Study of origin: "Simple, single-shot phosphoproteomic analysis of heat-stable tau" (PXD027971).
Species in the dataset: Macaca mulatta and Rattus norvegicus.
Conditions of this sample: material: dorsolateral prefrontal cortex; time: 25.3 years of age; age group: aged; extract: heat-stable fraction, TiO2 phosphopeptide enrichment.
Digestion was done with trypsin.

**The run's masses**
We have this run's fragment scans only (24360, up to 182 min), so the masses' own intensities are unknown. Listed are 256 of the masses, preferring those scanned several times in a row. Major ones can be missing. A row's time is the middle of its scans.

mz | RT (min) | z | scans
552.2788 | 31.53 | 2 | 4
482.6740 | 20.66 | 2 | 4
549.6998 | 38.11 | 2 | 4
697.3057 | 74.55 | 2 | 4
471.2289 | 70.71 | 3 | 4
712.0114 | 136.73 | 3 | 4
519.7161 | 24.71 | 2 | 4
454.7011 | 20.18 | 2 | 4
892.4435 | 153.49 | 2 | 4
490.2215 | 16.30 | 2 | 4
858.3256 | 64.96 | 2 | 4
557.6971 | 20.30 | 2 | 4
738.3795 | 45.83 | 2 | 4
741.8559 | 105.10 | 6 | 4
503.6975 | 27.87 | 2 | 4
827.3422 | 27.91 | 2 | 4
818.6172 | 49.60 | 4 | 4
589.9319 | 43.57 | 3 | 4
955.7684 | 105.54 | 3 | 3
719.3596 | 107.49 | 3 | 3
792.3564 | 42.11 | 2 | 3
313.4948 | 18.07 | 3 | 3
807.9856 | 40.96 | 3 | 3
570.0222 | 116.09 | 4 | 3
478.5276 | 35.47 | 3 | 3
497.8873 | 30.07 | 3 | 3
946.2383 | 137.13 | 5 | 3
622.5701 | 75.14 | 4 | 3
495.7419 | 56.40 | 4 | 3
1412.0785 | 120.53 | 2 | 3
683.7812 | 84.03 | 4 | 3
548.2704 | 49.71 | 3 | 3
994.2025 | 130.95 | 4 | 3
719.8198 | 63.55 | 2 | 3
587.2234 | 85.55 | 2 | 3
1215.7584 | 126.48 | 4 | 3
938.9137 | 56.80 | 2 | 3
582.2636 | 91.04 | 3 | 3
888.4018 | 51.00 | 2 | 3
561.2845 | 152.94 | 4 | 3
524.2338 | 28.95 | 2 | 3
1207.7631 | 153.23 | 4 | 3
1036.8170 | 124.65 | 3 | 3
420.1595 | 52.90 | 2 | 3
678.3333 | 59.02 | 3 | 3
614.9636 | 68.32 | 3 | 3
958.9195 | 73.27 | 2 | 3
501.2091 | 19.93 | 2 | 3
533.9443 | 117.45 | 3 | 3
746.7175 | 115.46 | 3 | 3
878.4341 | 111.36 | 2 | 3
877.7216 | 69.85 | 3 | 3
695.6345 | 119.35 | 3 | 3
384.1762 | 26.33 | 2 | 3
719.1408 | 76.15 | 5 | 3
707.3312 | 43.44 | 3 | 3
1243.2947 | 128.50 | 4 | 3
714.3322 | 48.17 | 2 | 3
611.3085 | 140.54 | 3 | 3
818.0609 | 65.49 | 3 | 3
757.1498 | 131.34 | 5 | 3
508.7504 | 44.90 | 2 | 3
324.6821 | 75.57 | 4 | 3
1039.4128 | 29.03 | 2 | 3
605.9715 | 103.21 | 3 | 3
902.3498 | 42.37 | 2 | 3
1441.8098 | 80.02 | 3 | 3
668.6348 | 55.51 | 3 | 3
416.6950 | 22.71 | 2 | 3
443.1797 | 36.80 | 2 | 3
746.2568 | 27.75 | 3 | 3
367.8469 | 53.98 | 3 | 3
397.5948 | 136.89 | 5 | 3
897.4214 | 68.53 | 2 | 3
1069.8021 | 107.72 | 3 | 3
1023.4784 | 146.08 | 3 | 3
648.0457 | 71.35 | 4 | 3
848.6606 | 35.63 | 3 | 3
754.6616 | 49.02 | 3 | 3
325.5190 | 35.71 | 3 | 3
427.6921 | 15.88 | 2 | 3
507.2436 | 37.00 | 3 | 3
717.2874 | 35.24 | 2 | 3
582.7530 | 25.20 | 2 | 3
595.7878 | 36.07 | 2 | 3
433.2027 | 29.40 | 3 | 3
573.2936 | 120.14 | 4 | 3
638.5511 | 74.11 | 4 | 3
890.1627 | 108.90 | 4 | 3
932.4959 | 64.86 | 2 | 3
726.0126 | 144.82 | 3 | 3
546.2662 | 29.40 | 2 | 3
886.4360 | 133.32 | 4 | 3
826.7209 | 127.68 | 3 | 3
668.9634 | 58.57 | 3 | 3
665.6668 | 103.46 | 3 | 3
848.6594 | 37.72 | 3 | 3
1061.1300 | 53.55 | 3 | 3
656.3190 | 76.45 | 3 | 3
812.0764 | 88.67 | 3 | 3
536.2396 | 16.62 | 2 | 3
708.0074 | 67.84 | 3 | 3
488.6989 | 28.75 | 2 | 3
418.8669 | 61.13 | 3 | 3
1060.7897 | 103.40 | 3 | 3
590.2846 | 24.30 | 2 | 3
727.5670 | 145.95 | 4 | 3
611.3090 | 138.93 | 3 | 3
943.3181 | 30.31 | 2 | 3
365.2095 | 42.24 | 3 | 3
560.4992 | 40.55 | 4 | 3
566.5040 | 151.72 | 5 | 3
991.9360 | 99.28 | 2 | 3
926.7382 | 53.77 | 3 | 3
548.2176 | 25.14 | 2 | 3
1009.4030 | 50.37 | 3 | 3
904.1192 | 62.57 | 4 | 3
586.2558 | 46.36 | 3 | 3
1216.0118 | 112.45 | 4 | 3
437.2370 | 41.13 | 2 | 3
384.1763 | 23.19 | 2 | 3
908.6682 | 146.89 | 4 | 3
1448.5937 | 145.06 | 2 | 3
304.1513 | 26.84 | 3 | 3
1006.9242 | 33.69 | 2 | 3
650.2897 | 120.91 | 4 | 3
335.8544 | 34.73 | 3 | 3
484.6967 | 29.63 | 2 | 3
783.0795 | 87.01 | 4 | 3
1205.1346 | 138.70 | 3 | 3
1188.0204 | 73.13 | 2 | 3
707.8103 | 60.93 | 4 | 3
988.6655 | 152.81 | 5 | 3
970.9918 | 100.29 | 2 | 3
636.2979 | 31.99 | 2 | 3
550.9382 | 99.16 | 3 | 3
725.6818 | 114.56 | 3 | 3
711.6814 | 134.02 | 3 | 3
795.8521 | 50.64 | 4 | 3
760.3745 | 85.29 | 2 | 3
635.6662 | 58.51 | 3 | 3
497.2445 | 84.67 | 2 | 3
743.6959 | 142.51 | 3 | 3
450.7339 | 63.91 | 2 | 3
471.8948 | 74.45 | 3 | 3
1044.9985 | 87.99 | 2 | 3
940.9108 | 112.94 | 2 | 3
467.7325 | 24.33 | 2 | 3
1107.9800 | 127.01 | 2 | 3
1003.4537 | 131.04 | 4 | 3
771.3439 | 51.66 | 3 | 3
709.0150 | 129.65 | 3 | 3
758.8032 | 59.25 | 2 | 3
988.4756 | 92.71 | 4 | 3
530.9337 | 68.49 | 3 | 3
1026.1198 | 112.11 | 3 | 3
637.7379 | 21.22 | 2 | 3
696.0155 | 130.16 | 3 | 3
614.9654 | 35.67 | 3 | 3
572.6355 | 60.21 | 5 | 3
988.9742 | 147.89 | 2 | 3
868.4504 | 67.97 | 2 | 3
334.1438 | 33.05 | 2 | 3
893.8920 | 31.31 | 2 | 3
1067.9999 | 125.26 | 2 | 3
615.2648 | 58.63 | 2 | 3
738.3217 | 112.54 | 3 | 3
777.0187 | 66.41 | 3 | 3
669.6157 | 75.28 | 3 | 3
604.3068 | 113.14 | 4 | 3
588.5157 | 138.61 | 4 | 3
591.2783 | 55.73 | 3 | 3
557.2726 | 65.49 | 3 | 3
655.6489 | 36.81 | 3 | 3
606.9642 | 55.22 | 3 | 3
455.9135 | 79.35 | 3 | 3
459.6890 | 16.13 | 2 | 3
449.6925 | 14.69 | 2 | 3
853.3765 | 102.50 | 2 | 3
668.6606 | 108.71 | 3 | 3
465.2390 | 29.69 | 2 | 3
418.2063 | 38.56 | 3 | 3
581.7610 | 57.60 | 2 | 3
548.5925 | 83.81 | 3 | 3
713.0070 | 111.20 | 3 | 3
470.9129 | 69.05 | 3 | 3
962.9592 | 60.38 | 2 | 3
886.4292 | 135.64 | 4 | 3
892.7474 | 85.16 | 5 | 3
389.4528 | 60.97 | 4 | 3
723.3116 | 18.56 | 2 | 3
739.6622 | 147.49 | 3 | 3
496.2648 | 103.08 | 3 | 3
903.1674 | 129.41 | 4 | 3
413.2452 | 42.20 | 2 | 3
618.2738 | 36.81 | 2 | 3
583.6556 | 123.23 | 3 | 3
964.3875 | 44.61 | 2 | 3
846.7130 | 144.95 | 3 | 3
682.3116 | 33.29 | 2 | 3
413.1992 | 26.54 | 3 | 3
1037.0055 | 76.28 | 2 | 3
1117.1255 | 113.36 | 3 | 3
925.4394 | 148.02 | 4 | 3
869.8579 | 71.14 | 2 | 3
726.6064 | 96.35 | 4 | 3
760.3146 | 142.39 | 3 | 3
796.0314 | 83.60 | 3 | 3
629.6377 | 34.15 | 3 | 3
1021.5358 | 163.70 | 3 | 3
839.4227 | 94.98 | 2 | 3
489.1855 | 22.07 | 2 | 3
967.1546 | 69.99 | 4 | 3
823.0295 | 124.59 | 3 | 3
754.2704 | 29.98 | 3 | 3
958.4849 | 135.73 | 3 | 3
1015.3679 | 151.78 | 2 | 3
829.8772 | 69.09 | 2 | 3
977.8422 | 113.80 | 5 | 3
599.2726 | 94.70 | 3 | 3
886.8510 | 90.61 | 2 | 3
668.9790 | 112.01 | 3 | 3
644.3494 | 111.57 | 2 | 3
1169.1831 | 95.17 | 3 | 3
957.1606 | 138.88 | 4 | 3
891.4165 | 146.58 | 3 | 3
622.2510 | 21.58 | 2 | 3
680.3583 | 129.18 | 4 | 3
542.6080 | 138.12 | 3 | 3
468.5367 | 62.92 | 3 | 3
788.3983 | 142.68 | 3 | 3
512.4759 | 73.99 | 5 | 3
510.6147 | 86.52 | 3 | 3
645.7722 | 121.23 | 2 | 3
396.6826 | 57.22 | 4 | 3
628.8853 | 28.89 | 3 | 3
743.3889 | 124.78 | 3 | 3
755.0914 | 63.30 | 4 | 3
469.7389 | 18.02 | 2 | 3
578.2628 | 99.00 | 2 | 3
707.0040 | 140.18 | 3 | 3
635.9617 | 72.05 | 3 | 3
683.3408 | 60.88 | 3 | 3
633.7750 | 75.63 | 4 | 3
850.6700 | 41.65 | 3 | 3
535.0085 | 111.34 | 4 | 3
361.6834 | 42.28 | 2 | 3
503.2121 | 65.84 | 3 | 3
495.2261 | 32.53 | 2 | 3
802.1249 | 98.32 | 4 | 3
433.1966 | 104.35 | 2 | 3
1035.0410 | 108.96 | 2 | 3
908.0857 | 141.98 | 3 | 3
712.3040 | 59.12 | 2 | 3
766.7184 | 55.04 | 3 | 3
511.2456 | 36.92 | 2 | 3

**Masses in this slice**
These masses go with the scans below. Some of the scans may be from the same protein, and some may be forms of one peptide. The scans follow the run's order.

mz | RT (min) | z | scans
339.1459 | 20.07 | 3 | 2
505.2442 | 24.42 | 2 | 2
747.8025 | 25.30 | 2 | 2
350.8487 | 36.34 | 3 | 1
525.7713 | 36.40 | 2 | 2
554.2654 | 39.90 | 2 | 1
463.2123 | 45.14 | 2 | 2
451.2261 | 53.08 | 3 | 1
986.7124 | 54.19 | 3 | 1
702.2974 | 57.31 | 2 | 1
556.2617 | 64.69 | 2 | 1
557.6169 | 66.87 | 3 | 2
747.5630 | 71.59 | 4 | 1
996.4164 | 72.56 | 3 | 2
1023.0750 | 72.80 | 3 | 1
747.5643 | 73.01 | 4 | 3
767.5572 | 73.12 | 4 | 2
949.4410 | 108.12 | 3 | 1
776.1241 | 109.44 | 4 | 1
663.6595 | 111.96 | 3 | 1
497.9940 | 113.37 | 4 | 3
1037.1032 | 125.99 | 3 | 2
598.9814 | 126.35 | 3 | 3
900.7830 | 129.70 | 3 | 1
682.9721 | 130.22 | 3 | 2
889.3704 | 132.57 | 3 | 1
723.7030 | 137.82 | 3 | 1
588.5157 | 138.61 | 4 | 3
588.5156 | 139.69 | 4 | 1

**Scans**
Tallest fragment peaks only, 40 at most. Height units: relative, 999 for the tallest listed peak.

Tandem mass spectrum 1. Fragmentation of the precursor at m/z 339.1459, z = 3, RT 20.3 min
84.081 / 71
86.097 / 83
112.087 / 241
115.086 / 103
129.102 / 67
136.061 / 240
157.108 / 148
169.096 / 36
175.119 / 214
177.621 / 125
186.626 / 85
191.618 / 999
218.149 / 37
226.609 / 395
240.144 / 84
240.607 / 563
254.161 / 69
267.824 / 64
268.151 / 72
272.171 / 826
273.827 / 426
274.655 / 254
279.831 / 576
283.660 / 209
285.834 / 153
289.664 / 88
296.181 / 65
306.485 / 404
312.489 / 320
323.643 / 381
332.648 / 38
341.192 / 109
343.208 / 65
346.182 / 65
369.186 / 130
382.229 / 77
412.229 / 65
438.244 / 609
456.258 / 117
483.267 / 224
Assignments: 175.119 y(1) +R, 272.171 y(2) +P, 157.108 b(2)++ +RR, 240.607 b(3)++ +S(ph), 254.161 y(2)-H2O, 341.192 y(3)-H3PO4, 438.244 y(4)-H3PO4, 296.181 b(2)-NH3, 382.229 b(3)-H3PO4, 191.618 b(3)-H3PO4++, 240.144 b(4)-H3PO4++, 323.643 b(5)-H3PO4++, 306.485 precursor-H3PO4+++, 112.087 imm R-NH3
Matches:
- RRS(ph)PS(ph)PR	99%

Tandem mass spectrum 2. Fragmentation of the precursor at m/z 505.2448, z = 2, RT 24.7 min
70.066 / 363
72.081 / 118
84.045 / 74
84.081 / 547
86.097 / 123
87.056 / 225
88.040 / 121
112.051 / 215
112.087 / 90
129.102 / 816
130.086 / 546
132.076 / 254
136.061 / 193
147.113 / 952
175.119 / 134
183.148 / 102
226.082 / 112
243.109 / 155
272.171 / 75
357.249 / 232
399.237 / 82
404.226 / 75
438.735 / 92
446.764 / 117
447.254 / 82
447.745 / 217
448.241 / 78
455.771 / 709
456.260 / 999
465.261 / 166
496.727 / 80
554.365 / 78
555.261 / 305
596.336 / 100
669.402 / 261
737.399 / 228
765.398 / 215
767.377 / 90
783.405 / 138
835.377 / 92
Assignments: 147.113 y(1) +K, 357.249 y(3) +PI, 767.377 y(6) +SRS(ph), 243.109 b(2) +NQ, 129.102 y(1)-H2O, 130.086 y(1)-NH3, 669.402 y(6)-H3PO4, 399.237 y(7)-H3PO4++, 226.082 b(2)-NH3, 555.261 b(5)-H3PO4, 765.398 b(7)-H3PO4, 87.056 a(1), 456.260 precursor-H3PO4++, 496.727 precursor-NH3++, 70.066 imm P, 84.045 imm Q-NH3, 84.081 imm K-NH3, 86.097 imm L/I, 112.087 imm R-NH3
Matches:
- NQSRS(ph)PIK	85%
- NQS(ph)RSPIK	10%

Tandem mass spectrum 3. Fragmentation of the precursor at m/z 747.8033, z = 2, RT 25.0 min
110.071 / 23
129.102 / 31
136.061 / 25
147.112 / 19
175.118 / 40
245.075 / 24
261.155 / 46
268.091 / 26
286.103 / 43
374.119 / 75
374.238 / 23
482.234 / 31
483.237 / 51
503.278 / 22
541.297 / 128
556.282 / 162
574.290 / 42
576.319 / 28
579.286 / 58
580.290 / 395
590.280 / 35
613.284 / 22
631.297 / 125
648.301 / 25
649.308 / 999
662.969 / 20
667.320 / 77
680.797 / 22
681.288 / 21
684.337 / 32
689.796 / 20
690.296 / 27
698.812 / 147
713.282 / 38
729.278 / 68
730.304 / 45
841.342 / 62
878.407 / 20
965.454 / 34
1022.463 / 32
Assignments: 175.118 y(1) +R, 713.282 b(8), 841.342 b(9) +Q, 556.282 y(5)-H3PO4, 684.337 y(6)-H3PO4, 878.407 y(8)-H3PO4, 965.454 y(9)-H3PO4, 483.237 y(9)-H3PO4++, 1022.463 y(10)-H3PO4, 286.103 b(3)-H2O, 698.812 precursor-H3PO4++, 110.071 imm H
Matches:
- (ac)-SSSAGSGHQPSQS(ph)R	45%
- (ac)-SSSAGSGHQPS(ph)QSR	45%

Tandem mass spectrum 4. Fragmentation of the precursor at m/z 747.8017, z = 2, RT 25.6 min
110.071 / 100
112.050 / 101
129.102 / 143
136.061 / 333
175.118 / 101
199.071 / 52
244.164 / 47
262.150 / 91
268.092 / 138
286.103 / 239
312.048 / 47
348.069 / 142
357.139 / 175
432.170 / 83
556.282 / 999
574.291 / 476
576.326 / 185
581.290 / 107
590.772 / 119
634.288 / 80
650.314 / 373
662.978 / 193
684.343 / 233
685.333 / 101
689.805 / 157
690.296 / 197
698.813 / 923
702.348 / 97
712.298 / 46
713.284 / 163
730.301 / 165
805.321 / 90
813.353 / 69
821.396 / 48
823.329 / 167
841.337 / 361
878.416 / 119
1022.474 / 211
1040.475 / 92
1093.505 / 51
Assignments: 175.118 y(1) +R, 262.150 y(2) +S, 432.170 b(5), 713.284 b(8) +SGH, 841.337 b(9) +Q, 556.282 y(5)-H3PO4, 684.343 y(6)-H3PO4, 821.396 y(7)-H3PO4, 878.416 y(8)-H3PO4, 1022.474 y(10)-H3PO4, 1093.505 y(11)-H3PO4, 590.772 y(12)-H3PO4++, 634.288 y(13)-H3PO4++, 199.071 b(2)-H2O, 286.103 b(3)-H2O, 357.139 b(4)-H2O, 823.329 b(9)-H2O, 698.813 precursor-H3PO4++, 110.071 imm H
Matches:
- (ac)-SSSAGSGHQPS(ph)QSR	65%
- (ac)-SSSAGS(ph)GHQPSQSR	30%

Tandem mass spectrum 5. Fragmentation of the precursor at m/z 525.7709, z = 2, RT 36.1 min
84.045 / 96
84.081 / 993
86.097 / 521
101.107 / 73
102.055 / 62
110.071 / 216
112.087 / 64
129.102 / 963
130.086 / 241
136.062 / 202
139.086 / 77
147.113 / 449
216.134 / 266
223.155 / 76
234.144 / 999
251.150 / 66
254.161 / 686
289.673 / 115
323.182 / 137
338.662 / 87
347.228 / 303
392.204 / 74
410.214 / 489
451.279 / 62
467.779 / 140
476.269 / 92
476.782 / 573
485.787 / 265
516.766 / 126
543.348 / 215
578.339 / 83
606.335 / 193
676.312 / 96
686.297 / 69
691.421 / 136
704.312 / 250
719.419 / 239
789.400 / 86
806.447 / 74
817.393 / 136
Assignments: 147.113 y(1) +K, 234.144 y(2) +S, 347.228 y(3) +I, 543.348 y(5) +PV, 254.161 b(2) +RP, 704.312 b(6), 817.393 b(7) +I, 129.102 y(1)-H2O, 130.086 y(1)-NH3, 216.134 y(2)-H2O, 323.182 b(3)-H2O, 410.214 b(4)-H3PO4, 606.335 b(6)-H3PO4, 686.297 b(6)-H2O, 719.419 b(7)-H3PO4, 806.447 b(8)-H3PO4, 676.312 a(6), 789.400 a(7), 476.782 precursor-H3PO4++, 516.766 precursor-H2O++, 84.081 imm K-NH3, 86.097 imm L/I, 101.107 imm K, 112.087 imm R-NH3
Matches:
- RPSS(ph)PVISK	60%
- RPS(ph)SPVISK	40%

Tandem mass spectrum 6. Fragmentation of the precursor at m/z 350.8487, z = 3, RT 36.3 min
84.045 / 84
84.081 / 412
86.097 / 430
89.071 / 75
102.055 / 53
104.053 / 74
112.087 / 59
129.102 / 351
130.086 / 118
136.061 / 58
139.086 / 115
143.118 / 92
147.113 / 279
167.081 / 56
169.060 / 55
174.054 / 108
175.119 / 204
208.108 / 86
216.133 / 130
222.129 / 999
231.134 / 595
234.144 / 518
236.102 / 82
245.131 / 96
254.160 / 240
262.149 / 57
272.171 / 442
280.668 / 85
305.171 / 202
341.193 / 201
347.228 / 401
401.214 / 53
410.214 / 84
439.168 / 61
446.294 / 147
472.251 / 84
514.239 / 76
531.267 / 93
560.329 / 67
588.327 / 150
Assignments: 147.113 y(1) +K, 234.144 y(2) +S, 347.228 y(3) +I, 446.294 y(4) +V, 254.160 b(2) +RP, 341.193 b(3) +S, 129.102 y(1)-H2O, 130.086 y(1)-NH3, 216.133 y(2)-H2O, 410.214 b(4)-H3PO4, 84.081 imm K-NH3, 86.097 imm L/I, 112.087 imm R-NH3
Matches:
- RPSS(ph)PVISK	98%

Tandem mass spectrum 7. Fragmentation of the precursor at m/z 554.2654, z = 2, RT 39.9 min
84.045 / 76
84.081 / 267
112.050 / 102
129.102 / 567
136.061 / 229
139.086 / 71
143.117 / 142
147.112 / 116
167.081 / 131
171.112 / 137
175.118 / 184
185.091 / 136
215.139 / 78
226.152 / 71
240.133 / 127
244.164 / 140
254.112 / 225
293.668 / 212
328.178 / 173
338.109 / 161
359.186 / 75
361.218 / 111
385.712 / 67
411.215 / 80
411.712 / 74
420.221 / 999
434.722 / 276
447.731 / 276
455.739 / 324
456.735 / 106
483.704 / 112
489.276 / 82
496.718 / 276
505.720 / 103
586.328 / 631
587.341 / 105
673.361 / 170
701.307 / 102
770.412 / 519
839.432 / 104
Assignments: 175.118 y(1) +R, 361.218 y(3) +SV, 489.276 y(4) +Q, 586.328 y(5) +P, 293.668 y(5)++, 673.361 y(6) +S, 770.412 y(7) +P, 385.712 y(7)++, 171.112 b(2) +VA, 338.109 b(3) +S(ph), 328.178 y(6)-H2O++, 839.432 y(8)-H3PO4, 420.221 y(8)-H3PO4++, 455.739 y(9)-H3PO4++, 240.133 b(3)-H3PO4, 143.117 a(2), 167.081 int(PS-H2O), 185.091 int(PS), 84.045 imm Q-NH3
Matches:
- VAS(ph)PSPQSVR	99%

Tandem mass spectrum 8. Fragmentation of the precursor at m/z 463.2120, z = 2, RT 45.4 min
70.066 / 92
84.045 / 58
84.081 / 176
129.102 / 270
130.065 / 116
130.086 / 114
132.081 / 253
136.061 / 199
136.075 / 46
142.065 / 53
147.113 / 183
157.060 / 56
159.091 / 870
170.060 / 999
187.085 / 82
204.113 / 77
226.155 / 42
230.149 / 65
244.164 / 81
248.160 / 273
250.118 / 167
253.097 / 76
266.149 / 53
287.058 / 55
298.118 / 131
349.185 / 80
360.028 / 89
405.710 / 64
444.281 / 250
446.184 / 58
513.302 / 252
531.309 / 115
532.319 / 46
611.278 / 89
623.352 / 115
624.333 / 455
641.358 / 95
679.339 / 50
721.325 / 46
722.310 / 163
Assignments: 147.113 y(1) +K, 248.160 y(2) +T, 444.281 y(4) +PV, 611.278 y(5) +S(ph), 129.102 y(1)-H2O, 130.086 y(1)-NH3, 230.149 y(2)-H2O, 513.302 y(5)-H3PO4, 641.358 y(6)-H3PO4, 721.325 y(6)-H2O, 722.310 y(6)-NH3, 298.118 b(2)-NH3, 70.066 imm P, 84.045 imm Q-NH3, 84.081 imm K-NH3, 159.091 imm W
Matches:
- WQS(ph)PVTK	99%

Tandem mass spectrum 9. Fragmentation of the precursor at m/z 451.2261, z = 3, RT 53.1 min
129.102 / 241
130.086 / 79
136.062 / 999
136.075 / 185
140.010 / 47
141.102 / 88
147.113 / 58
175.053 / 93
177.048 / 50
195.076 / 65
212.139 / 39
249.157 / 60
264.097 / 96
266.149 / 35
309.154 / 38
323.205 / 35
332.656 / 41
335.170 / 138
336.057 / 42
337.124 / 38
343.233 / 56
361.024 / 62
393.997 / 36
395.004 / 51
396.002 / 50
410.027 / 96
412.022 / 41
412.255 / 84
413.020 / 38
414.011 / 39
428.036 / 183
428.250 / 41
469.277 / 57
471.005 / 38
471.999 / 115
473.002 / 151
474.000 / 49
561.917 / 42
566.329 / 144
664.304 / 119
Assignments: 147.113 y(1) +K, 343.233 y(3) +PV, 664.304 y(6) +PGS(ph), 332.656 y(6)++, 428.250 b(4), 129.102 y(1)-H2O, 130.086 y(1)-NH3, 412.255 y(4)-H3PO4, 469.277 y(5)-H3PO4, 566.329 y(6)-H3PO4, 323.205 int(KPP), 136.075 imm Y
Matches:
- TTKPPYPGS(ph)PVK	99%

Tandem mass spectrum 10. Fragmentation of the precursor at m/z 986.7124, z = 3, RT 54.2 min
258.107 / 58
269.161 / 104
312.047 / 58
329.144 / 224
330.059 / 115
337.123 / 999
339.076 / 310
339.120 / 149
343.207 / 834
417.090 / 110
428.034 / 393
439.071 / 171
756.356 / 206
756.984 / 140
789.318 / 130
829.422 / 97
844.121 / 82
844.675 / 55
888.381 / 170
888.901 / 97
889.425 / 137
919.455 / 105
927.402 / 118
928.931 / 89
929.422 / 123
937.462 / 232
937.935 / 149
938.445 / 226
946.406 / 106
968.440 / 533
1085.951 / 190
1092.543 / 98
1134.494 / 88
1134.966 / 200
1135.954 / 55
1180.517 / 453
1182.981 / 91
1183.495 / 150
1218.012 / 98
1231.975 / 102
Assignments: 343.207 y(3) +PAR, 756.356 y(7), 968.440 y(9) +PD, 1180.517 y(11) +PD, 888.381 y(17)++, 329.144 b(3) +AEQ, 1085.951 y(21)-H3PO4++
Matches:
- AEQPS(ph)PPNS(ph)DSGQDAHPDPDSNPDPAR	85%
- AEQPS(ph)PPNSDS(ph)GQDAHPDPDSNPDPAR	5%

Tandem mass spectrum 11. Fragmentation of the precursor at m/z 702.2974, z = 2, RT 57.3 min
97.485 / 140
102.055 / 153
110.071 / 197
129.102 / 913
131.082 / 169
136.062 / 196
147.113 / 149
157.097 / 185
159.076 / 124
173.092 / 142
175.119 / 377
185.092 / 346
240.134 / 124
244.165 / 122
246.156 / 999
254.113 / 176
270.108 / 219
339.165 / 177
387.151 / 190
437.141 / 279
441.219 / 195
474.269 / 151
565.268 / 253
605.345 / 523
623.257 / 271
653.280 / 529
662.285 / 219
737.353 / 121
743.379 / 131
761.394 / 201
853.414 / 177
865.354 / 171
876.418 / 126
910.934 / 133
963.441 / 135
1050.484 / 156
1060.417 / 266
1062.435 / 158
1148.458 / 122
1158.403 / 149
Assignments: 175.119 y(1) +R, 605.345 y(5), 1148.458 y(10), 623.257 y(11)++ +P, 159.076 b(2) +SA, 761.394 y(7)-H3PO4, 876.418 y(8)-H3PO4, 963.441 y(9)-H3PO4, 1050.484 y(10)-H3PO4, 131.082 a(2), 387.151 int(PSSD)
Matches:
- SAPSSDSS(ph)PSFVR	65%
- SAPSSDS(ph)SPSFVR	30%

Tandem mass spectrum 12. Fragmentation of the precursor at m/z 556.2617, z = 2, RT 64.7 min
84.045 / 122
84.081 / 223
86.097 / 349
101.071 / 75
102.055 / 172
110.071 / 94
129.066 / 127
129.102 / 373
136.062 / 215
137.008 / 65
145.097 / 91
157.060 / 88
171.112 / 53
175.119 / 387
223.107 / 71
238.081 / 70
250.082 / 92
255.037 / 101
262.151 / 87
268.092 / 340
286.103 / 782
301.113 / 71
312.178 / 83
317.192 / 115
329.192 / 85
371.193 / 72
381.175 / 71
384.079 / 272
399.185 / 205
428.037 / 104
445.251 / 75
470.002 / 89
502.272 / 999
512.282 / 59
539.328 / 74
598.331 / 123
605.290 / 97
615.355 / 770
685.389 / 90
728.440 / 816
Assignments: 175.119 y(1) +R, 317.192 y(3) +AA, 445.251 y(4) +Q, 502.272 y(5) +G, 615.355 y(6) +L, 728.440 y(7) +L, 255.037 b(2) +SS(ph), 384.079 b(3) +E, 598.331 y(6)-NH3, 157.060 b(2)-H3PO4, 286.103 b(3)-H3PO4, 399.185 b(4)-H3PO4, 171.112 int(LG), 84.045 imm E-H2O, 86.097 imm L/I, 101.071 imm Q, 102.055 imm E
Matches:
- SS(ph)ELLGQAAR	75%
- S(ph)SELLGQAAR	25%

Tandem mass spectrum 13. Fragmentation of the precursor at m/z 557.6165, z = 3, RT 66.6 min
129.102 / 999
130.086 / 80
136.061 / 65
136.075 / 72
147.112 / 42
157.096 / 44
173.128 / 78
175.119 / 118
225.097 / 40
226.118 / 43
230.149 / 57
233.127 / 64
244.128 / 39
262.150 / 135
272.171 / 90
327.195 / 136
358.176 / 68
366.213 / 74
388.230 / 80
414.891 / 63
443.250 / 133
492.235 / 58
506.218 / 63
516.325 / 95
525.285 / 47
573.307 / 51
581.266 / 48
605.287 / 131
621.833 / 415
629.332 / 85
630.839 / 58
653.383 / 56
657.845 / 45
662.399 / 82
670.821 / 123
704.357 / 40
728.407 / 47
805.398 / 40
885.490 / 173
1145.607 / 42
Assignments: 175.119 y(1) +R, 662.399 y(5), 492.235 y(8)++ +PGS(ph), 670.821 y(11)++ +PPY, 366.213 y(6)-H3PO4++, 885.490 y(8)-H3PO4, 443.250 y(8)-H3PO4++, 1145.607 y(10)-H3PO4, 573.307 y(10)-H3PO4++, 621.833 y(11)-H3PO4++, 157.096 b(3)-H2O++, 358.176 int(PPY), 136.075 imm Y
Matches:
- TTKPPYPGS(ph)PVKYR	90%

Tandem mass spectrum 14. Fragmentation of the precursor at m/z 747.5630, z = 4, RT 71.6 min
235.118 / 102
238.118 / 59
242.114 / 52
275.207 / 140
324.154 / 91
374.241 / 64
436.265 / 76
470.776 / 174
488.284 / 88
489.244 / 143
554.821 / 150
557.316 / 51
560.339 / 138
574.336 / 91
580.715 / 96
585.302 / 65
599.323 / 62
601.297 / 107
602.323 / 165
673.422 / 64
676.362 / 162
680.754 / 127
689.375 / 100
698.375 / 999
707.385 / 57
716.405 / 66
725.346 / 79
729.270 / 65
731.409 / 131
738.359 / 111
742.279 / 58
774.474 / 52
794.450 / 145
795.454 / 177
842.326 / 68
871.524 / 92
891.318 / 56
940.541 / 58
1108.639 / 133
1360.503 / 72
Assignments: 275.207 y(2) +KK, 560.339 y(5) +GLD, 673.422 y(6) +I, 774.474 y(7) +T, 871.524 y(8) +P, 436.265 y(8)++, 891.318 b(16)++, 940.541 y(9)-H3PO4, 470.776 y(9)-H3PO4++, 1108.639 y(11)-H3PO4, 554.821 y(11)-H3PO4++, 1360.503 b(13)-H3PO4, 680.754 b(13)-H3PO4++, 842.326 b(16)-H3PO4++, 324.154 int(PPE)
Matches:
- AEPHSEDDSHDAS(ph)PPEPAS(ph)PTIGLDKK	60%
- AEPHS(ph)EDDSHDASPPEPAS(ph)PTIGLDKK	15%
- AEPHSEDDS(ph)HDASPPEPAS(ph)PTIGLDKK	10%

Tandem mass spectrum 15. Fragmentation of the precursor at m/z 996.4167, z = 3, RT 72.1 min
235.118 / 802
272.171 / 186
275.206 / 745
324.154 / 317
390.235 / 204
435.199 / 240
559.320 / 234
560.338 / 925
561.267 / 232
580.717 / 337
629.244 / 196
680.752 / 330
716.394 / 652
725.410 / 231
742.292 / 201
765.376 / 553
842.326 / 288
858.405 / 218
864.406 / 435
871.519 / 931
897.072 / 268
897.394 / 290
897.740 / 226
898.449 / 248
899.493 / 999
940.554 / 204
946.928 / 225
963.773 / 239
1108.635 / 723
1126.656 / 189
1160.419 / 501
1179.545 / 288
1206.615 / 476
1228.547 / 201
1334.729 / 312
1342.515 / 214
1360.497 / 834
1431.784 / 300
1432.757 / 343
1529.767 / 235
Assignments: 275.206 y(2) +KK, 390.235 y(3) +D, 560.338 y(5) +GL, 871.519 y(8) +PTI, 1206.615 y(11) +PAS(ph), 1529.767 y(14) +PPE, 765.376 y(14)++, 435.199 b(4), 940.554 y(9)-H3PO4, 1108.635 y(11)-H3PO4, 1334.729 y(13)-H3PO4, 1431.784 y(14)-H3PO4, 716.394 y(14)-H3PO4++, 1360.497 b(13)-H3PO4, 680.752 b(13)-H3PO4++, 842.326 b(16)-H3PO4++, 963.773 precursor-H3PO4+++, 235.118 int(PH), 324.154 int(PPE)
Matches:
- AEPHSEDDSHDAS(ph)PPEPAS(ph)PTIGLDKK	75%
- AEPHS(ph)EDDSHDASPPEPAS(ph)PTIGLDKK	10%
- AEPHSEDDS(ph)HDASPPEPAS(ph)PTIGLDKK	5%

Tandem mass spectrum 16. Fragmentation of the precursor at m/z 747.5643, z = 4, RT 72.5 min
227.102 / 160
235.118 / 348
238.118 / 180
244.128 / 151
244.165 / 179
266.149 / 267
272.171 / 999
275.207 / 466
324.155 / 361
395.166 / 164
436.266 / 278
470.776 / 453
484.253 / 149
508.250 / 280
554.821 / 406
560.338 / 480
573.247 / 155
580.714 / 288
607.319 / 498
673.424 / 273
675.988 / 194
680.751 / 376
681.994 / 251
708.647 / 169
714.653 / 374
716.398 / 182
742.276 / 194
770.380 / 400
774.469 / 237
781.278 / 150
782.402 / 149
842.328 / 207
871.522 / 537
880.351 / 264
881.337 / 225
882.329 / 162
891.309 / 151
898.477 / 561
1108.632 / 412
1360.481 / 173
Assignments: 275.207 y(2) +KK, 560.338 y(5) +GLD, 673.424 y(6) +I, 774.469 y(7) +T, 871.522 y(8) +P, 436.266 y(8)++, 891.309 b(16)++, 470.776 y(9)-H3PO4++, 1108.632 y(11)-H3PO4, 554.821 y(11)-H3PO4++, 716.398 y(14)-H3PO4++, 680.751 b(13)-H3PO4++, 842.328 b(16)-H3PO4++, 227.102 int(EP), 235.118 int(PH), 244.128 int(DK), 324.155 int(PPE)
Matches:
- AEPHSEDDSHDAS(ph)PPEPAS(ph)PTIGLDKK	70%
- AEPHSEDDS(ph)HDASPPEPAS(ph)PTIGLDKK	10%
- AEPHS(ph)EDDSHDASPPEPAS(ph)PTIGLDKK	5%

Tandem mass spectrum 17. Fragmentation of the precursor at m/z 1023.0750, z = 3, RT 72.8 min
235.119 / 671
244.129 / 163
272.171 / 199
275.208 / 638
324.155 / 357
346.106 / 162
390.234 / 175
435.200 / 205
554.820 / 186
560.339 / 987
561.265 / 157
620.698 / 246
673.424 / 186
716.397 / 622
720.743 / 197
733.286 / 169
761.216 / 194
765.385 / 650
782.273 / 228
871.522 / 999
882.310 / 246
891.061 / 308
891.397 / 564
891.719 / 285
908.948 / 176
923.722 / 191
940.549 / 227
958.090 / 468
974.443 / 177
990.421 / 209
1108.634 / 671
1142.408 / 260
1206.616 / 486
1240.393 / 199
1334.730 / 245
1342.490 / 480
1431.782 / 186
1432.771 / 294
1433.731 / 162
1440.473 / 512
Assignments: 275.208 y(2) +KK, 390.234 y(3) +D, 560.339 y(5) +GL, 673.424 y(6) +I, 871.522 y(8) +PT, 1206.616 y(11) +PAS(ph), 765.385 y(14)++ +PPE, 435.200 b(4), 940.549 y(9)-H3PO4, 1108.634 y(11)-H3PO4, 554.820 y(11)-H3PO4++, 1334.730 y(13)-H3PO4, 1431.782 y(14)-H3PO4, 716.397 y(14)-H3PO4++, 1440.473 b(13)-H3PO4, 720.743 b(13)-H3PO4++, 882.310 b(16)-H3PO4++, 990.421 precursor-H3PO4+++, 235.119 int(PH), 244.129 int(DK), 324.155 int(PPE), 761.216 int(PHS(ph)EDD)
Matches:
- AEPHS(ph)EDDSHDAS(ph)PPEPAS(ph)PTIGLDKK	40%
- AEPHSEDDS(ph)HDAS(ph)PPEPAS(ph)PTIGLDKK	35%
- AEPHS(ph)EDDS(ph)HDASPPEPAS(ph)PTIGLDKK	5%

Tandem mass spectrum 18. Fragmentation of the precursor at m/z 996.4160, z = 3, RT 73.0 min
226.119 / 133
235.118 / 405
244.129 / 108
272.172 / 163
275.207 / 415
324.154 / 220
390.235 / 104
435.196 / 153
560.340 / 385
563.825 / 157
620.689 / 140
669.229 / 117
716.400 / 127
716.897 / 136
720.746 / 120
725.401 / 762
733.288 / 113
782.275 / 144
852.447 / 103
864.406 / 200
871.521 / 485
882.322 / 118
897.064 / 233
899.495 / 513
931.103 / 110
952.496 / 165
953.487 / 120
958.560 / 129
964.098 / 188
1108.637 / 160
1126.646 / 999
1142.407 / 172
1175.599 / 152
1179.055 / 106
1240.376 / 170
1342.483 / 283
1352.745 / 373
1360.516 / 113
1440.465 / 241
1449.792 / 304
Assignments: 275.207 y(2) +KK, 390.235 y(3) +D, 560.340 y(5) +GL, 871.521 y(8) +PTI, 958.560 y(9) +S, 1126.646 y(11) +PA, 563.825 y(11)++, 1352.745 y(13) +PE, 1449.792 y(14) +P, 725.401 y(14)++, 435.196 b(4), 1108.637 y(11)-H2O, 716.400 y(14)-H2O++, 1440.465 b(13)-H3PO4, 720.746 b(13)-H3PO4++, 882.322 b(16)-H3PO4++, 235.118 int(PH), 244.129 int(DK), 324.154 int(PPE), 716.897 y(14)-H2O++ 13C
Matches:
- AEPHS(ph)EDDSHDAS(ph)PPEPASPTIGLDKK	45%
- AEPHSEDDS(ph)HDAS(ph)PPEPASPTIGLDKK	35%
- AEPHS(ph)EDDS(ph)HDASPPEPASPTIGLDKK	5%

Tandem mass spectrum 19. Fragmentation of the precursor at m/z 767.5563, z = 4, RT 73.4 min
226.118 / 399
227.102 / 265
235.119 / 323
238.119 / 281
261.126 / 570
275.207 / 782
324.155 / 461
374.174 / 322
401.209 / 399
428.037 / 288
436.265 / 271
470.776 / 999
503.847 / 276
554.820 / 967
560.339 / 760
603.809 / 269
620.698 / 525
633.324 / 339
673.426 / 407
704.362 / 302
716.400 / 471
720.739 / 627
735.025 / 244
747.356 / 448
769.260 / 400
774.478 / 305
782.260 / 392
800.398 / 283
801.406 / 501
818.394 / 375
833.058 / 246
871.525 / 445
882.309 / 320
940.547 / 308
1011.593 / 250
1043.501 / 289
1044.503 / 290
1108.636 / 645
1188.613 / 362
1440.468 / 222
Assignments: 275.207 y(2) +KK, 560.339 y(5) +GLD, 673.426 y(6) +I, 774.478 y(7) +T, 871.525 y(8) +P, 436.265 y(8)++, 603.809 y(11)++ +PAS(ph), 940.547 y(9)-H3PO4, 470.776 y(9)-H3PO4++, 1108.636 y(11)-H3PO4, 1188.613 y(11)-H2O, 554.820 y(11)-H3PO4++, 716.400 y(14)-H3PO4++, 1440.468 b(13)-H3PO4, 720.739 b(13)-H3PO4++, 769.260 b(14)-H3PO4++, 882.309 b(16)-H3PO4++, 227.102 int(EP), 235.119 int(PH), 324.155 int(PPE)
Matches:
- AEPHS(ph)EDDSHDAS(ph)PPEPAS(ph)PTIGLDKK	45%
- AEPHSEDDS(ph)HDAS(ph)PPEPAS(ph)PTIGLDKK	35%
- AEPHS(ph)EDDS(ph)HDASPPEPAS(ph)PTIGLDKK	10%

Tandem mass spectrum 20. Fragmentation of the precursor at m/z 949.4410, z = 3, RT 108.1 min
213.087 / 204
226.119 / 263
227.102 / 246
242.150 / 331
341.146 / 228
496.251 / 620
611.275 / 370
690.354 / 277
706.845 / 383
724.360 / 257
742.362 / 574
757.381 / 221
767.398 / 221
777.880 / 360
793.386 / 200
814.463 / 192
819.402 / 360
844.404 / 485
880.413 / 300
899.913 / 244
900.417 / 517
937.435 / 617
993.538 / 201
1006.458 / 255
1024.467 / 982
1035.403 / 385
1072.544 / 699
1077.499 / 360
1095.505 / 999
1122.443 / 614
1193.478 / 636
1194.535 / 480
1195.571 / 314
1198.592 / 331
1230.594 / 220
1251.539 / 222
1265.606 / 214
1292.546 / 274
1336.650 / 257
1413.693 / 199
Assignments: 496.251 y(4), 611.275 y(5) +D, 724.360 y(6) +L, 1035.403 y(9) +GSS(ph), 1122.443 y(10) +S, 1193.478 y(11) +A, 1292.546 y(12) +V, 814.463 b(8), 1072.544 b(10) +EE, 706.845 b(14)++, 742.362 b(15)++ +A, 777.880 b(16)++ +A, 793.386 y(7)-H3PO4, 880.413 y(8)-H3PO4, 937.435 y(9)-H3PO4, 1024.467 y(10)-H3PO4, 1095.505 y(11)-H3PO4, 1265.606 y(13)-H3PO4, 1336.650 y(14)-H3PO4, 213.087 int(PD), 226.119 int(PQ), 227.102 int(EP), 242.150 int(AAV), 341.146 int(PDGA), 690.354 int(PQHVVE)
Matches:
- GPVPQHVVEEPDGAAAVASGSS(ph)LDSFSR	80%
- GPVPQHVVEEPDGAAAVASGS(ph)SLDSFSR	10%

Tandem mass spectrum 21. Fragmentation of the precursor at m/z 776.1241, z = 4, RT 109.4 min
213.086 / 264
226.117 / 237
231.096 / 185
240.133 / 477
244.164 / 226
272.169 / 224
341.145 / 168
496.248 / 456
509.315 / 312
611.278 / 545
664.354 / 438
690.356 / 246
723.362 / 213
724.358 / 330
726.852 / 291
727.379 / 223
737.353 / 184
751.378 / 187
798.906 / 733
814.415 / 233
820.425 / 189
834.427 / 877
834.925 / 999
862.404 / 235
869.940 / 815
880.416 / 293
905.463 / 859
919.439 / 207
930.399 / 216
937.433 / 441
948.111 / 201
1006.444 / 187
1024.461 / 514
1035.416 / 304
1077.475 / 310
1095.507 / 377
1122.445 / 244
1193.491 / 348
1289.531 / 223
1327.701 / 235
Assignments: 496.248 y(4), 611.278 y(5) +D, 724.358 y(6) +L, 1035.416 y(9) +GSS(ph), 1122.445 y(10) +S, 1193.491 y(11) +A, 509.315 b(5), 1327.701 b(12), 664.354 b(12)++, 798.906 b(15)++ +PDG, 834.427 b(16)++ +A, 869.940 b(17)++ +A, 905.463 b(18)++ +A, 880.416 y(8)-H3PO4, 937.433 y(9)-H3PO4, 1024.461 y(10)-H3PO4, 1095.507 y(11)-H3PO4, 213.086 int(PD), 226.117 int(PQ), 341.145 int(PDGA), 690.356 int(PQHVVE), 834.925 b(16)++ 13C
Matches:
- VRGPVPQHVVEEPDGAAAVASGSS(ph)LDSFSR	45%
- VRGPVPQHVVEEPDGAAAVASGS(ph)SLDSFSR	40%

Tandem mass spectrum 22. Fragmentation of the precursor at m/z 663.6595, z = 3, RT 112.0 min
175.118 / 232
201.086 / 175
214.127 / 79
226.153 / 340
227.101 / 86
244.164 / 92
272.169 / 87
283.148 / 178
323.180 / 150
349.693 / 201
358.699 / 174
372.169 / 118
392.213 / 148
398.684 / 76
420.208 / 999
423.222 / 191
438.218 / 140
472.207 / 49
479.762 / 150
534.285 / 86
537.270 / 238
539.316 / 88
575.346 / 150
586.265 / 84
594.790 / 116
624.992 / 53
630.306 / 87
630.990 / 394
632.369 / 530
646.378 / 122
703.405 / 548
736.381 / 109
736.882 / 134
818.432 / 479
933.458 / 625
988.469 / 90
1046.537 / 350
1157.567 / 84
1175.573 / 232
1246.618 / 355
Assignments: 175.118 y(1) +R, 575.346 y(5), 632.369 y(6) +G, 703.405 y(7) +A, 818.432 y(8) +D, 933.458 y(9) +D, 1046.537 y(10) +L, 1175.573 y(11) +E, 1246.618 y(12) +A, 736.381 y(14)++ +PK, 214.127 b(2) +RG, 372.169 b(6)++, 472.207 b(8)++ +AE, 586.265 b(10)++ +LD, 1157.567 y(11)-H2O, 283.148 b(3)-H3PO4, 420.208 b(4)-H3PO4, 323.180 b(6)-H3PO4++, 358.699 b(7)-H3PO4++, 398.684 b(7)-H2O++, 423.222 b(8)-H3PO4++, 479.762 b(9)-H3PO4++, 537.270 b(10)-H3PO4++, 594.790 b(11)-H3PO4++, 630.306 b(12)-H3PO4++, 630.990 precursor-H3PO4+++, 201.086 int(AE), 226.153 int(PK), 539.316 int(PKAEL), 736.882 y(14)++ 13C
Matches:
- RGS(ph)HPKAELDDAGSSLLR	99%

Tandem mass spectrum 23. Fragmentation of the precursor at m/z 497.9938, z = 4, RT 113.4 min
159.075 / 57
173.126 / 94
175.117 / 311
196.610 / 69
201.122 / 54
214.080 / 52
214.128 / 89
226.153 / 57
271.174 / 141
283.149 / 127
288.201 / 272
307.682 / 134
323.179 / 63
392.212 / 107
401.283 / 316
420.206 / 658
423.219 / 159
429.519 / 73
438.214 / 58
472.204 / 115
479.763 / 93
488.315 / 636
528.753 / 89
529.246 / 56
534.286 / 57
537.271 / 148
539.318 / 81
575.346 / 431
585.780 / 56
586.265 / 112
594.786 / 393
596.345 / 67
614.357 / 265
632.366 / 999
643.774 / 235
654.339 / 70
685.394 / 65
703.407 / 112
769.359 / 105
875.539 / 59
Same neutral mass as scan 22, at another charge. Recurring here: scan 22's b(2), b(8)++, b(10)++, y(1), y(5), y(6) and y(7).
Assignments: 175.117 y(1) +R, 288.201 y(2) +L, 401.283 y(3) +L, 488.315 y(4) +S, 575.346 y(5) +S, 632.366 y(6) +G, 703.407 y(7) +A, 214.128 b(2) +RG, 472.204 b(8)++, 528.753 b(9)++ +L, 586.265 b(10)++ +D, 643.774 b(11)++ +D, 429.519 b(11)+++, 271.174 y(2)-NH3, 614.357 y(6)-H2O, 307.682 y(6)-H2O++, 685.394 y(7)-H2O, 283.149 b(3)-H3PO4, 420.206 b(4)-H3PO4, 323.179 b(6)-H3PO4++, 423.219 b(8)-H3PO4++, 479.763 b(9)-H3PO4++, 537.271 b(10)-H3PO4++, 594.786 b(11)-H3PO4++, 173.126 int(SL-CO), 201.122 int(SL), 226.153 int(PK), 539.318 int(PKAEL), 654.339 int(PKAELD)
Matches:
- RGS(ph)HPKAELDDAGSSLLR	99%

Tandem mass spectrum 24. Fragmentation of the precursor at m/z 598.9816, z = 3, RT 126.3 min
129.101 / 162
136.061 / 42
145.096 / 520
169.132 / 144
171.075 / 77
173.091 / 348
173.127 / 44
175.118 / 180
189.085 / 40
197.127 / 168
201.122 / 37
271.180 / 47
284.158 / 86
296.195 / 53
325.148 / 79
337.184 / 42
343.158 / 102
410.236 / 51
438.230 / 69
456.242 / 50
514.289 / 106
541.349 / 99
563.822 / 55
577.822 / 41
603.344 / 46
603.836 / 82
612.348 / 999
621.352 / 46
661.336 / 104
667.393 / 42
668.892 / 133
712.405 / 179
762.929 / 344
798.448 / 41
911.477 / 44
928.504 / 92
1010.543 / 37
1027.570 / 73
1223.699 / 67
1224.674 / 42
Assignments: 175.118 y(1) +R, 541.349 y(4) +PLR, 271.180 y(4)++, 661.336 y(11)++, 173.091 b(2) +TA, 667.393 y(6)-H3PO4, 928.504 y(8)-H3PO4, 1027.570 y(9)-H3PO4, 514.289 y(9)-H3PO4++, 563.822 y(10)-H3PO4++, 1223.699 y(11)-H3PO4, 612.348 y(11)-H3PO4++, 668.892 y(12)-H3PO4++, 712.405 y(13)-H3PO4++, 762.929 y(14)-H3PO4++, 798.448 y(15)-H3PO4++, 343.158 b(4)-H2O, 456.242 b(5)-H2O, 145.096 a(2), 169.132 int(PV-CO), 171.075 int(TS-H2O), 173.127 int(SL-CO), 189.085 int(TS), 197.127 int(PV), 201.122 int(SL), 296.195 int(PVV), 410.236 int(PVVN)
Matches:
- TATSLPVVNFGS(ph)PLRR	99%

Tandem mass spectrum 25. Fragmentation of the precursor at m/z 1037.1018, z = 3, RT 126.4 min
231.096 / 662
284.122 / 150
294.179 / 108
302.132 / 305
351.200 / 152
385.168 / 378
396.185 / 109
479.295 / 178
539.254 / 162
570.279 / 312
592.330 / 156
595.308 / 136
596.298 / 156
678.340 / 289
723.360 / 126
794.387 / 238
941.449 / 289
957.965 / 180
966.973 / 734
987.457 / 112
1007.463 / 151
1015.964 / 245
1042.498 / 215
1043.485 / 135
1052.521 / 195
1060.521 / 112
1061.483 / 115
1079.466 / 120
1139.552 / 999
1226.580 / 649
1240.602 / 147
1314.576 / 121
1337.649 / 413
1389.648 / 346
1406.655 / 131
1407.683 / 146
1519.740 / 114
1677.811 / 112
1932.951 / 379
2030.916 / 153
Assignments: none
Matches: not identified

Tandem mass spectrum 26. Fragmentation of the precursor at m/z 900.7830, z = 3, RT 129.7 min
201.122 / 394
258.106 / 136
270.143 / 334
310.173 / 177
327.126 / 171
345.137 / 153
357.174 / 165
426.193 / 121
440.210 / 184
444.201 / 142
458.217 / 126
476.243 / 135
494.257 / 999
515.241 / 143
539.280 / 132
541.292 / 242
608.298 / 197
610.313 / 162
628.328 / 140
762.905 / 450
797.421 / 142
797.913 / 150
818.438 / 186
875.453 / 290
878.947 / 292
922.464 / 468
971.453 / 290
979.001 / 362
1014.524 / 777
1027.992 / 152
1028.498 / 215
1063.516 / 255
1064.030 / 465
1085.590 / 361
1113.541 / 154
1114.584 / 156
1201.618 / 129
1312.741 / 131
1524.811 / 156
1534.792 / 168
Assignments: 310.173 y(2) +YK, 494.257 y(4) +PS, 608.298 y(5) +N, 818.438 y(7) +PL, 875.453 y(8) +G, 1085.590 y(10) +PL, 1312.741 y(12) +RA, 1524.811 y(14) +PD, 762.905 y(14)++, 971.453 y(17)++ +SYS(ph), 1027.992 y(18)++ +I, 1063.516 y(19)++ +A, 201.122 b(2) +LS, 476.243 y(4)-H2O, 797.421 y(15)-H3PO4++, 878.947 y(16)-H3PO4++, 922.464 y(17)-H3PO4++, 979.001 y(18)-H3PO4++, 1014.524 y(19)-H3PO4++, 1114.584 y(21)-H3PO4++, 1201.618 y(23)-H3PO4++, 270.143 b(3)-H2O, 357.174 b(4)-H2O, 458.217 b(5)-H2O, 628.328 b(7)-H2O, 1028.498 y(18)++ 13C
Matches:
- LSSSTVAISYS(ph)PDRAPLGPLNPSYK	99%

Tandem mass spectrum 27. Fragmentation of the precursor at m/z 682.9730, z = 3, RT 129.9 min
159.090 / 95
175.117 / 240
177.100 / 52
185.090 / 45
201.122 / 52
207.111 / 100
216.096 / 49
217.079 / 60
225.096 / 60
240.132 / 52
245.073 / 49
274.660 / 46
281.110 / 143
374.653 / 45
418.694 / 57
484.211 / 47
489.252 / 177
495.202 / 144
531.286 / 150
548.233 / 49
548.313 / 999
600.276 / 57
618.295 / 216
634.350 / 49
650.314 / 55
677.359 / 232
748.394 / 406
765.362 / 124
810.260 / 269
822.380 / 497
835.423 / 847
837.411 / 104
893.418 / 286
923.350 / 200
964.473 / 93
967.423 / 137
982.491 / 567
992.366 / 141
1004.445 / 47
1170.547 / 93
Assignments: 175.117 y(1) +R, 548.313 y(4) +PYL, 274.660 y(4)++, 677.359 y(5) +E, 748.394 y(6) +A, 835.423 y(7) +S, 982.491 y(8) +F, 1170.547 y(10) +GM, 225.096 b(2) +HS, 177.100 b(3)++ +K, 374.653 b(6)++ +S(ph)ID, 531.286 y(4)-NH3, 964.473 y(8)-H2O, 418.694 b(8)-H3PO4++, 967.423 b(9)-H3PO4, 484.211 b(9)-H3PO4++, 650.314 precursor-H3PO4+++, 217.079 int(DE-CO), 245.073 int(DE)
Matches:
- HSKS(ph)IDEGMFSAEPYLR	90%
- HS(ph)KSIDEGMFSAEPYLR	10%

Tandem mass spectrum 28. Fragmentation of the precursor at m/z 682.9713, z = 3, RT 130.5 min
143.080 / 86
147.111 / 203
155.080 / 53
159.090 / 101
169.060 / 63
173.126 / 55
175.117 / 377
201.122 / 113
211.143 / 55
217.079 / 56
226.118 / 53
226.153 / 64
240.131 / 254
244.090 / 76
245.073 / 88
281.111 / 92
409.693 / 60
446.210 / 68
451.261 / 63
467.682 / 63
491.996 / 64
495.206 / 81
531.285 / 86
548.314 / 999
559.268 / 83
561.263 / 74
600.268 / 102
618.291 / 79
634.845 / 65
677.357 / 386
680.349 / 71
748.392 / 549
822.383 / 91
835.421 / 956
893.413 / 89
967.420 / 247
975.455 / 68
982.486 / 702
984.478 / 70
The same precursor as scan 27. A modification may sit on another residue here, which would move the fragments between the two sites. Recurring here: scan 27's y(1), y(4), y(5), y(6), y(7) and y(8).
Assignments: 175.117 y(1) +R, 451.261 y(3) +YL, 548.314 y(4) +P, 677.357 y(5) +E, 748.392 y(6) +A, 835.421 y(7) +S, 982.486 y(8) +F, 217.079 b(3)++ +HS(ph)K, 467.682 b(8)++, 531.285 y(4)-NH3, 967.420 b(9)-H3PO4, 173.126 int(SI-CO), 201.122 int(SI), 245.073 int(DE)
Matches:
- HS(ph)KSIDEGMFSAEPYLR	65%
- HSKS(ph)IDEGMFSAEPYLR	30%

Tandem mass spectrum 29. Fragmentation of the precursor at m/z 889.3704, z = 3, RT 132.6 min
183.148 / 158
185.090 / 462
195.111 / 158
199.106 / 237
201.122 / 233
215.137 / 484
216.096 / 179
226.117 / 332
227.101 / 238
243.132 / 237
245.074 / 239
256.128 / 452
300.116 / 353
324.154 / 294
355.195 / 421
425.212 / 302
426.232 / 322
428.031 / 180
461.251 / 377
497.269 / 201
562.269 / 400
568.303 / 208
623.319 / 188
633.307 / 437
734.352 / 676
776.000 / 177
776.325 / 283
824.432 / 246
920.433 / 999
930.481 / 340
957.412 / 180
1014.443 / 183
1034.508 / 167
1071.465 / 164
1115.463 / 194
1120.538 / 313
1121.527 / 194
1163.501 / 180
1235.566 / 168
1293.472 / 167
Assignments: 425.212 y(3) +SYR, 562.269 y(4) +H, 633.307 y(5) +A, 734.352 y(6) +T, 920.433 y(7) +W, 1120.538 y(9) +SI, 1235.566 y(10) +D, 243.132 b(2) +LE, 1071.465 y(18)-H3PO4++, 1163.501 y(20)-H3PO4++, 215.137 a(2), 300.116 int(PSD)
Matches:
- LEPSDLS(ph)EDSDYDSIWTAHSYR	45%
- LEPSDLSEDS(ph)DYDSIWTAHSYR	30%
- LEPS(ph)DLSEDSDYDSIWTAHSYR	10%

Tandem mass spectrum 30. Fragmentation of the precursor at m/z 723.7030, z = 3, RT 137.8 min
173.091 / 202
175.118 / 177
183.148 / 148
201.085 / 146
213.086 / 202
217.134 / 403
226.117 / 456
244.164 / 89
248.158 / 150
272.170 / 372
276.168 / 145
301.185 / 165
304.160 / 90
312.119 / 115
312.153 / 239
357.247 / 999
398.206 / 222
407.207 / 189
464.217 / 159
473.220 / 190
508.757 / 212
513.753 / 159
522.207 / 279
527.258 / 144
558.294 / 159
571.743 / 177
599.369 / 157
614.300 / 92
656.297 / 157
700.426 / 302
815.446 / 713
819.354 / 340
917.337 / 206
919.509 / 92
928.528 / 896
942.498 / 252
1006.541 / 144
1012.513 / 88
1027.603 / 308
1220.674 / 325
Assignments: 357.247 y(3) +PLK, 599.369 y(5) +LE, 700.426 y(6) +T, 815.446 y(7) +D, 928.528 y(8) +L, 1027.603 y(9) +V, 942.498 y(16)++, 522.207 b(9)++, 571.743 b(10)++ +V, 473.220 b(9)-H3PO4++, 213.086 int(PD), 312.153 int(PDV)
Matches:
- (pyro)-QSSVKHT(ph)PDVVLDTLEPLK	75%
- (pyro)-QSS(ph)VKHTPDVVLDTLEPLK	5%
- (pyro)-QS(ph)SVKHTPDVVLDTLEPLK	5%

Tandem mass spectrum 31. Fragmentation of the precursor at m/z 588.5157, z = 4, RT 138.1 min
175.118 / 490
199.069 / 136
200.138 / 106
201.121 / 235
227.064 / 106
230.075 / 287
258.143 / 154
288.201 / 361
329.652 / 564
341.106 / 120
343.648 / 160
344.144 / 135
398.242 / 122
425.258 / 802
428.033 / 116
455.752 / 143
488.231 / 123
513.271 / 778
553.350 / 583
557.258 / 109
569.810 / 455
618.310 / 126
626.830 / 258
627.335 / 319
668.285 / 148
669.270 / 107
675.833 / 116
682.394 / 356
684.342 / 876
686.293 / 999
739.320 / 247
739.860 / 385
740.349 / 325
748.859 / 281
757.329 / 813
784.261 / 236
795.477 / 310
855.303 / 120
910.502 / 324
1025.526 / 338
Assignments: 175.118 y(1) +R, 288.201 y(2) +L, 425.258 y(3) +H, 553.350 y(4) +K, 682.394 y(5) +E, 795.477 y(6) +L, 398.242 y(6)++, 910.502 y(7) +D, 455.752 y(7)++, 1025.526 y(8) +D, 513.271 y(8)++, 569.810 y(9)++ +L, 626.830 y(10)++ +N, 684.342 y(11)++ +D, 748.859 y(12)++ +E, 258.143 b(2) +KE, 488.231 b(4) +TE, 784.261 b(6) +S(ph)E, 855.303 b(7) +A, 618.310 y(10)-NH3++, 675.833 y(11)-NH3++, 739.860 y(12)-H2O++, 740.349 y(12)-NH3++, 557.258 b(5)-H3PO4, 686.293 b(6)-H3PO4, 343.648 b(6)-H3PO4++, 757.329 b(7)-H3PO4, 230.075 int(DN), 344.144 int(LDD), 627.335 y(10)++ 13C
Matches:
- KETES(ph)EAEDNLDDLEKHLR	90%
- KET(ph)ESEAEDNLDDLEKHLR	10%

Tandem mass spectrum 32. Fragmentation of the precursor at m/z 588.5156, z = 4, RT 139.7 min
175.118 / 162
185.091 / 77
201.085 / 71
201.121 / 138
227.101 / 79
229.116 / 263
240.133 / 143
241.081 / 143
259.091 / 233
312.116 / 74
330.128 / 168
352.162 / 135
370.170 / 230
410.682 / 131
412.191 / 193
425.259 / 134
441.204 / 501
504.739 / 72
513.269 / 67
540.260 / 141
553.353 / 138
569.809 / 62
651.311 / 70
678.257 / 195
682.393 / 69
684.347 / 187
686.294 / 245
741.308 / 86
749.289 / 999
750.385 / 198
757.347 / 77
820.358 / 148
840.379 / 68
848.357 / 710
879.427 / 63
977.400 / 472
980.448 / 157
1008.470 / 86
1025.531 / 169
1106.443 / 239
Same precursor as scan 31, but 2 min later. Recurring here: scan 31's y(1), y(3), y(4), y(5), y(8), y(8)++, y(9)++ and y(11)++.
Assignments: 175.118 y(1) +R, 425.259 y(3) +HL, 553.353 y(4) +K, 682.393 y(5) +E, 1025.531 y(8) +DDL, 513.269 y(8)++, 569.809 y(9)++ +L, 684.347 y(11)++ +DN, 240.133 b(2)-H2O, 686.294 b(6)-H3PO4
Matches:
- KETES(ph)EAEDNLDDLEKHLR	70%
- KET(ph)ESEAEDNLDDLEKHLR	25%

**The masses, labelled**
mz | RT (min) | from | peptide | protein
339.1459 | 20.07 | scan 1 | RRS(ph)PS(ph)PR | SRRM1
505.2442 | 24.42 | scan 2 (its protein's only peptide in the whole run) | NQSRS(ph)PIK (site uncertain) | RAP1GAP2 (rests on one peptide)
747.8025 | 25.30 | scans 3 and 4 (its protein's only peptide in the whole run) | (ac)-SSSAGSGHQPS(ph)QSR (site uncertain) | EIF4EBP2 (rests on one peptide)
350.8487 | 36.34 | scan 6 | RPSS(ph)PVISK | MAP7D2
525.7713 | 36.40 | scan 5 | RPSS(ph)PVISK (site uncertain) | MAP7D2
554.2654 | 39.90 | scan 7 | VAS(ph)PSPQSVR | SRRM1
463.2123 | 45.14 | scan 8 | WQS(ph)PVTK | a variant or close relative of SRRM1
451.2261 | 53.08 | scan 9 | TTKPPYPGS(ph)PVK | MAP7D2
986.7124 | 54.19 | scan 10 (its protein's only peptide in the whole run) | AEQPS(ph)PPNS(ph)DSGQDAHPDPDSNPDPAR (site uncertain) | SPINDOC (rests on one peptide)
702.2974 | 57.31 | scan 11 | SAPSSDSS(ph)PSFVR (site uncertain) | SAMD14
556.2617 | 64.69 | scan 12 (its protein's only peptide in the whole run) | SS(ph)ELLGQAAR (site uncertain) | BORCS7 (rests on one peptide)
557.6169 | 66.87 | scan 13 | TTKPPYPGS(ph)PVKYR | MAP7D2
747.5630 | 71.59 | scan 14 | AEPHSEDDSHDAS(ph)PPEPAS(ph)PTIGLDKK (site uncertain) | SAMD14
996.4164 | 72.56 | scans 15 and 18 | AEPHSEDDSHDAS(ph)PPEPAS(ph)PTIGLDKK (site uncertain) | SAMD14
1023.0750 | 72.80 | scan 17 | AEPHS(ph)EDDSHDAS(ph)PPEPAS(ph)PTIGLDKK (site uncertain) | SAMD14
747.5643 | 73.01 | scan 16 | AEPHSEDDSHDAS(ph)PPEPAS(ph)PTIGLDKK (site uncertain) | SAMD14
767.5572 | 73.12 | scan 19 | AEPHS(ph)EDDSHDAS(ph)PPEPAS(ph)PTIGLDKK (site uncertain) | SAMD14
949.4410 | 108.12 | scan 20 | GPVPQHVVEEPDGAAAVASGSS(ph)LDSFSR (site uncertain) | PRRT3
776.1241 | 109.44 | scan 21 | VRGPVPQHVVEEPDGAAAVASGSS(ph)LDSFSR (site uncertain) | PRRT3
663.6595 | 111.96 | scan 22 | RGS(ph)HPKAELDDAGSSLLR | PRRT3
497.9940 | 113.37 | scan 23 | RGS(ph)HPKAELDDAGSSLLR | PRRT3
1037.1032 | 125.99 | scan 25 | unknown | -
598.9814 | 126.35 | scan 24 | TATSLPVVNFGS(ph)PLRR | MAP7D2
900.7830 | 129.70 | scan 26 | LSSSTVAISYS(ph)PDRAPLGPLNPSYK | MAP7D2
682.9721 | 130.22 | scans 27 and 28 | HSKS(ph)IDEGMFSAEPYLR (site uncertain) | SHANK1
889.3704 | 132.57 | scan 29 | LEPSDLS(ph)EDSDYDSIWTAHSYR (site uncertain) | ARHGEF7
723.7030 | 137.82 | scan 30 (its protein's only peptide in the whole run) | (pyro)-QSSVKHT(ph)PDVVLDTLEPLK (site uncertain) | SRGAP2 (rests on one peptide)
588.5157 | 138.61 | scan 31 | KETES(ph)EAEDNLDDLEKHLR (site uncertain) | SRRM1
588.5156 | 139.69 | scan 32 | KETES(ph)EAEDNLDDLEKHLR (site uncertain) | SRRM1

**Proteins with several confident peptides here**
- Scans 1, 7, 8, 31 and 32: 4 peptides of Serine/arginine repetitive matrix protein 1 (SRRM1, F7FWH8) or of its close relatives.
- Scans 5, 6, 9, 13, 24 and 26: 5 peptides of MAP7 domain containing 2 (MAP7D2, A0A1D5Q3T0). These scans cover residues 217-241, 286-301, 311-319 and 331-344 of its 760 residues.
- Scans 11, 14, 15, 16, 17, 18 and 19: 2 peptides of Sterile alpha motif domain containing 14 (SAMD14, F7GTU7). These scans cover residues 144-156 and 161-187 of its 444 residues.
- Scans 20, 21, 22 and 23: 3 peptides of Proline-rich transmembrane protein 3 (PRRT3, F7HJU3). These scans cover residues 853-870 and 881-910 of its 982 residues.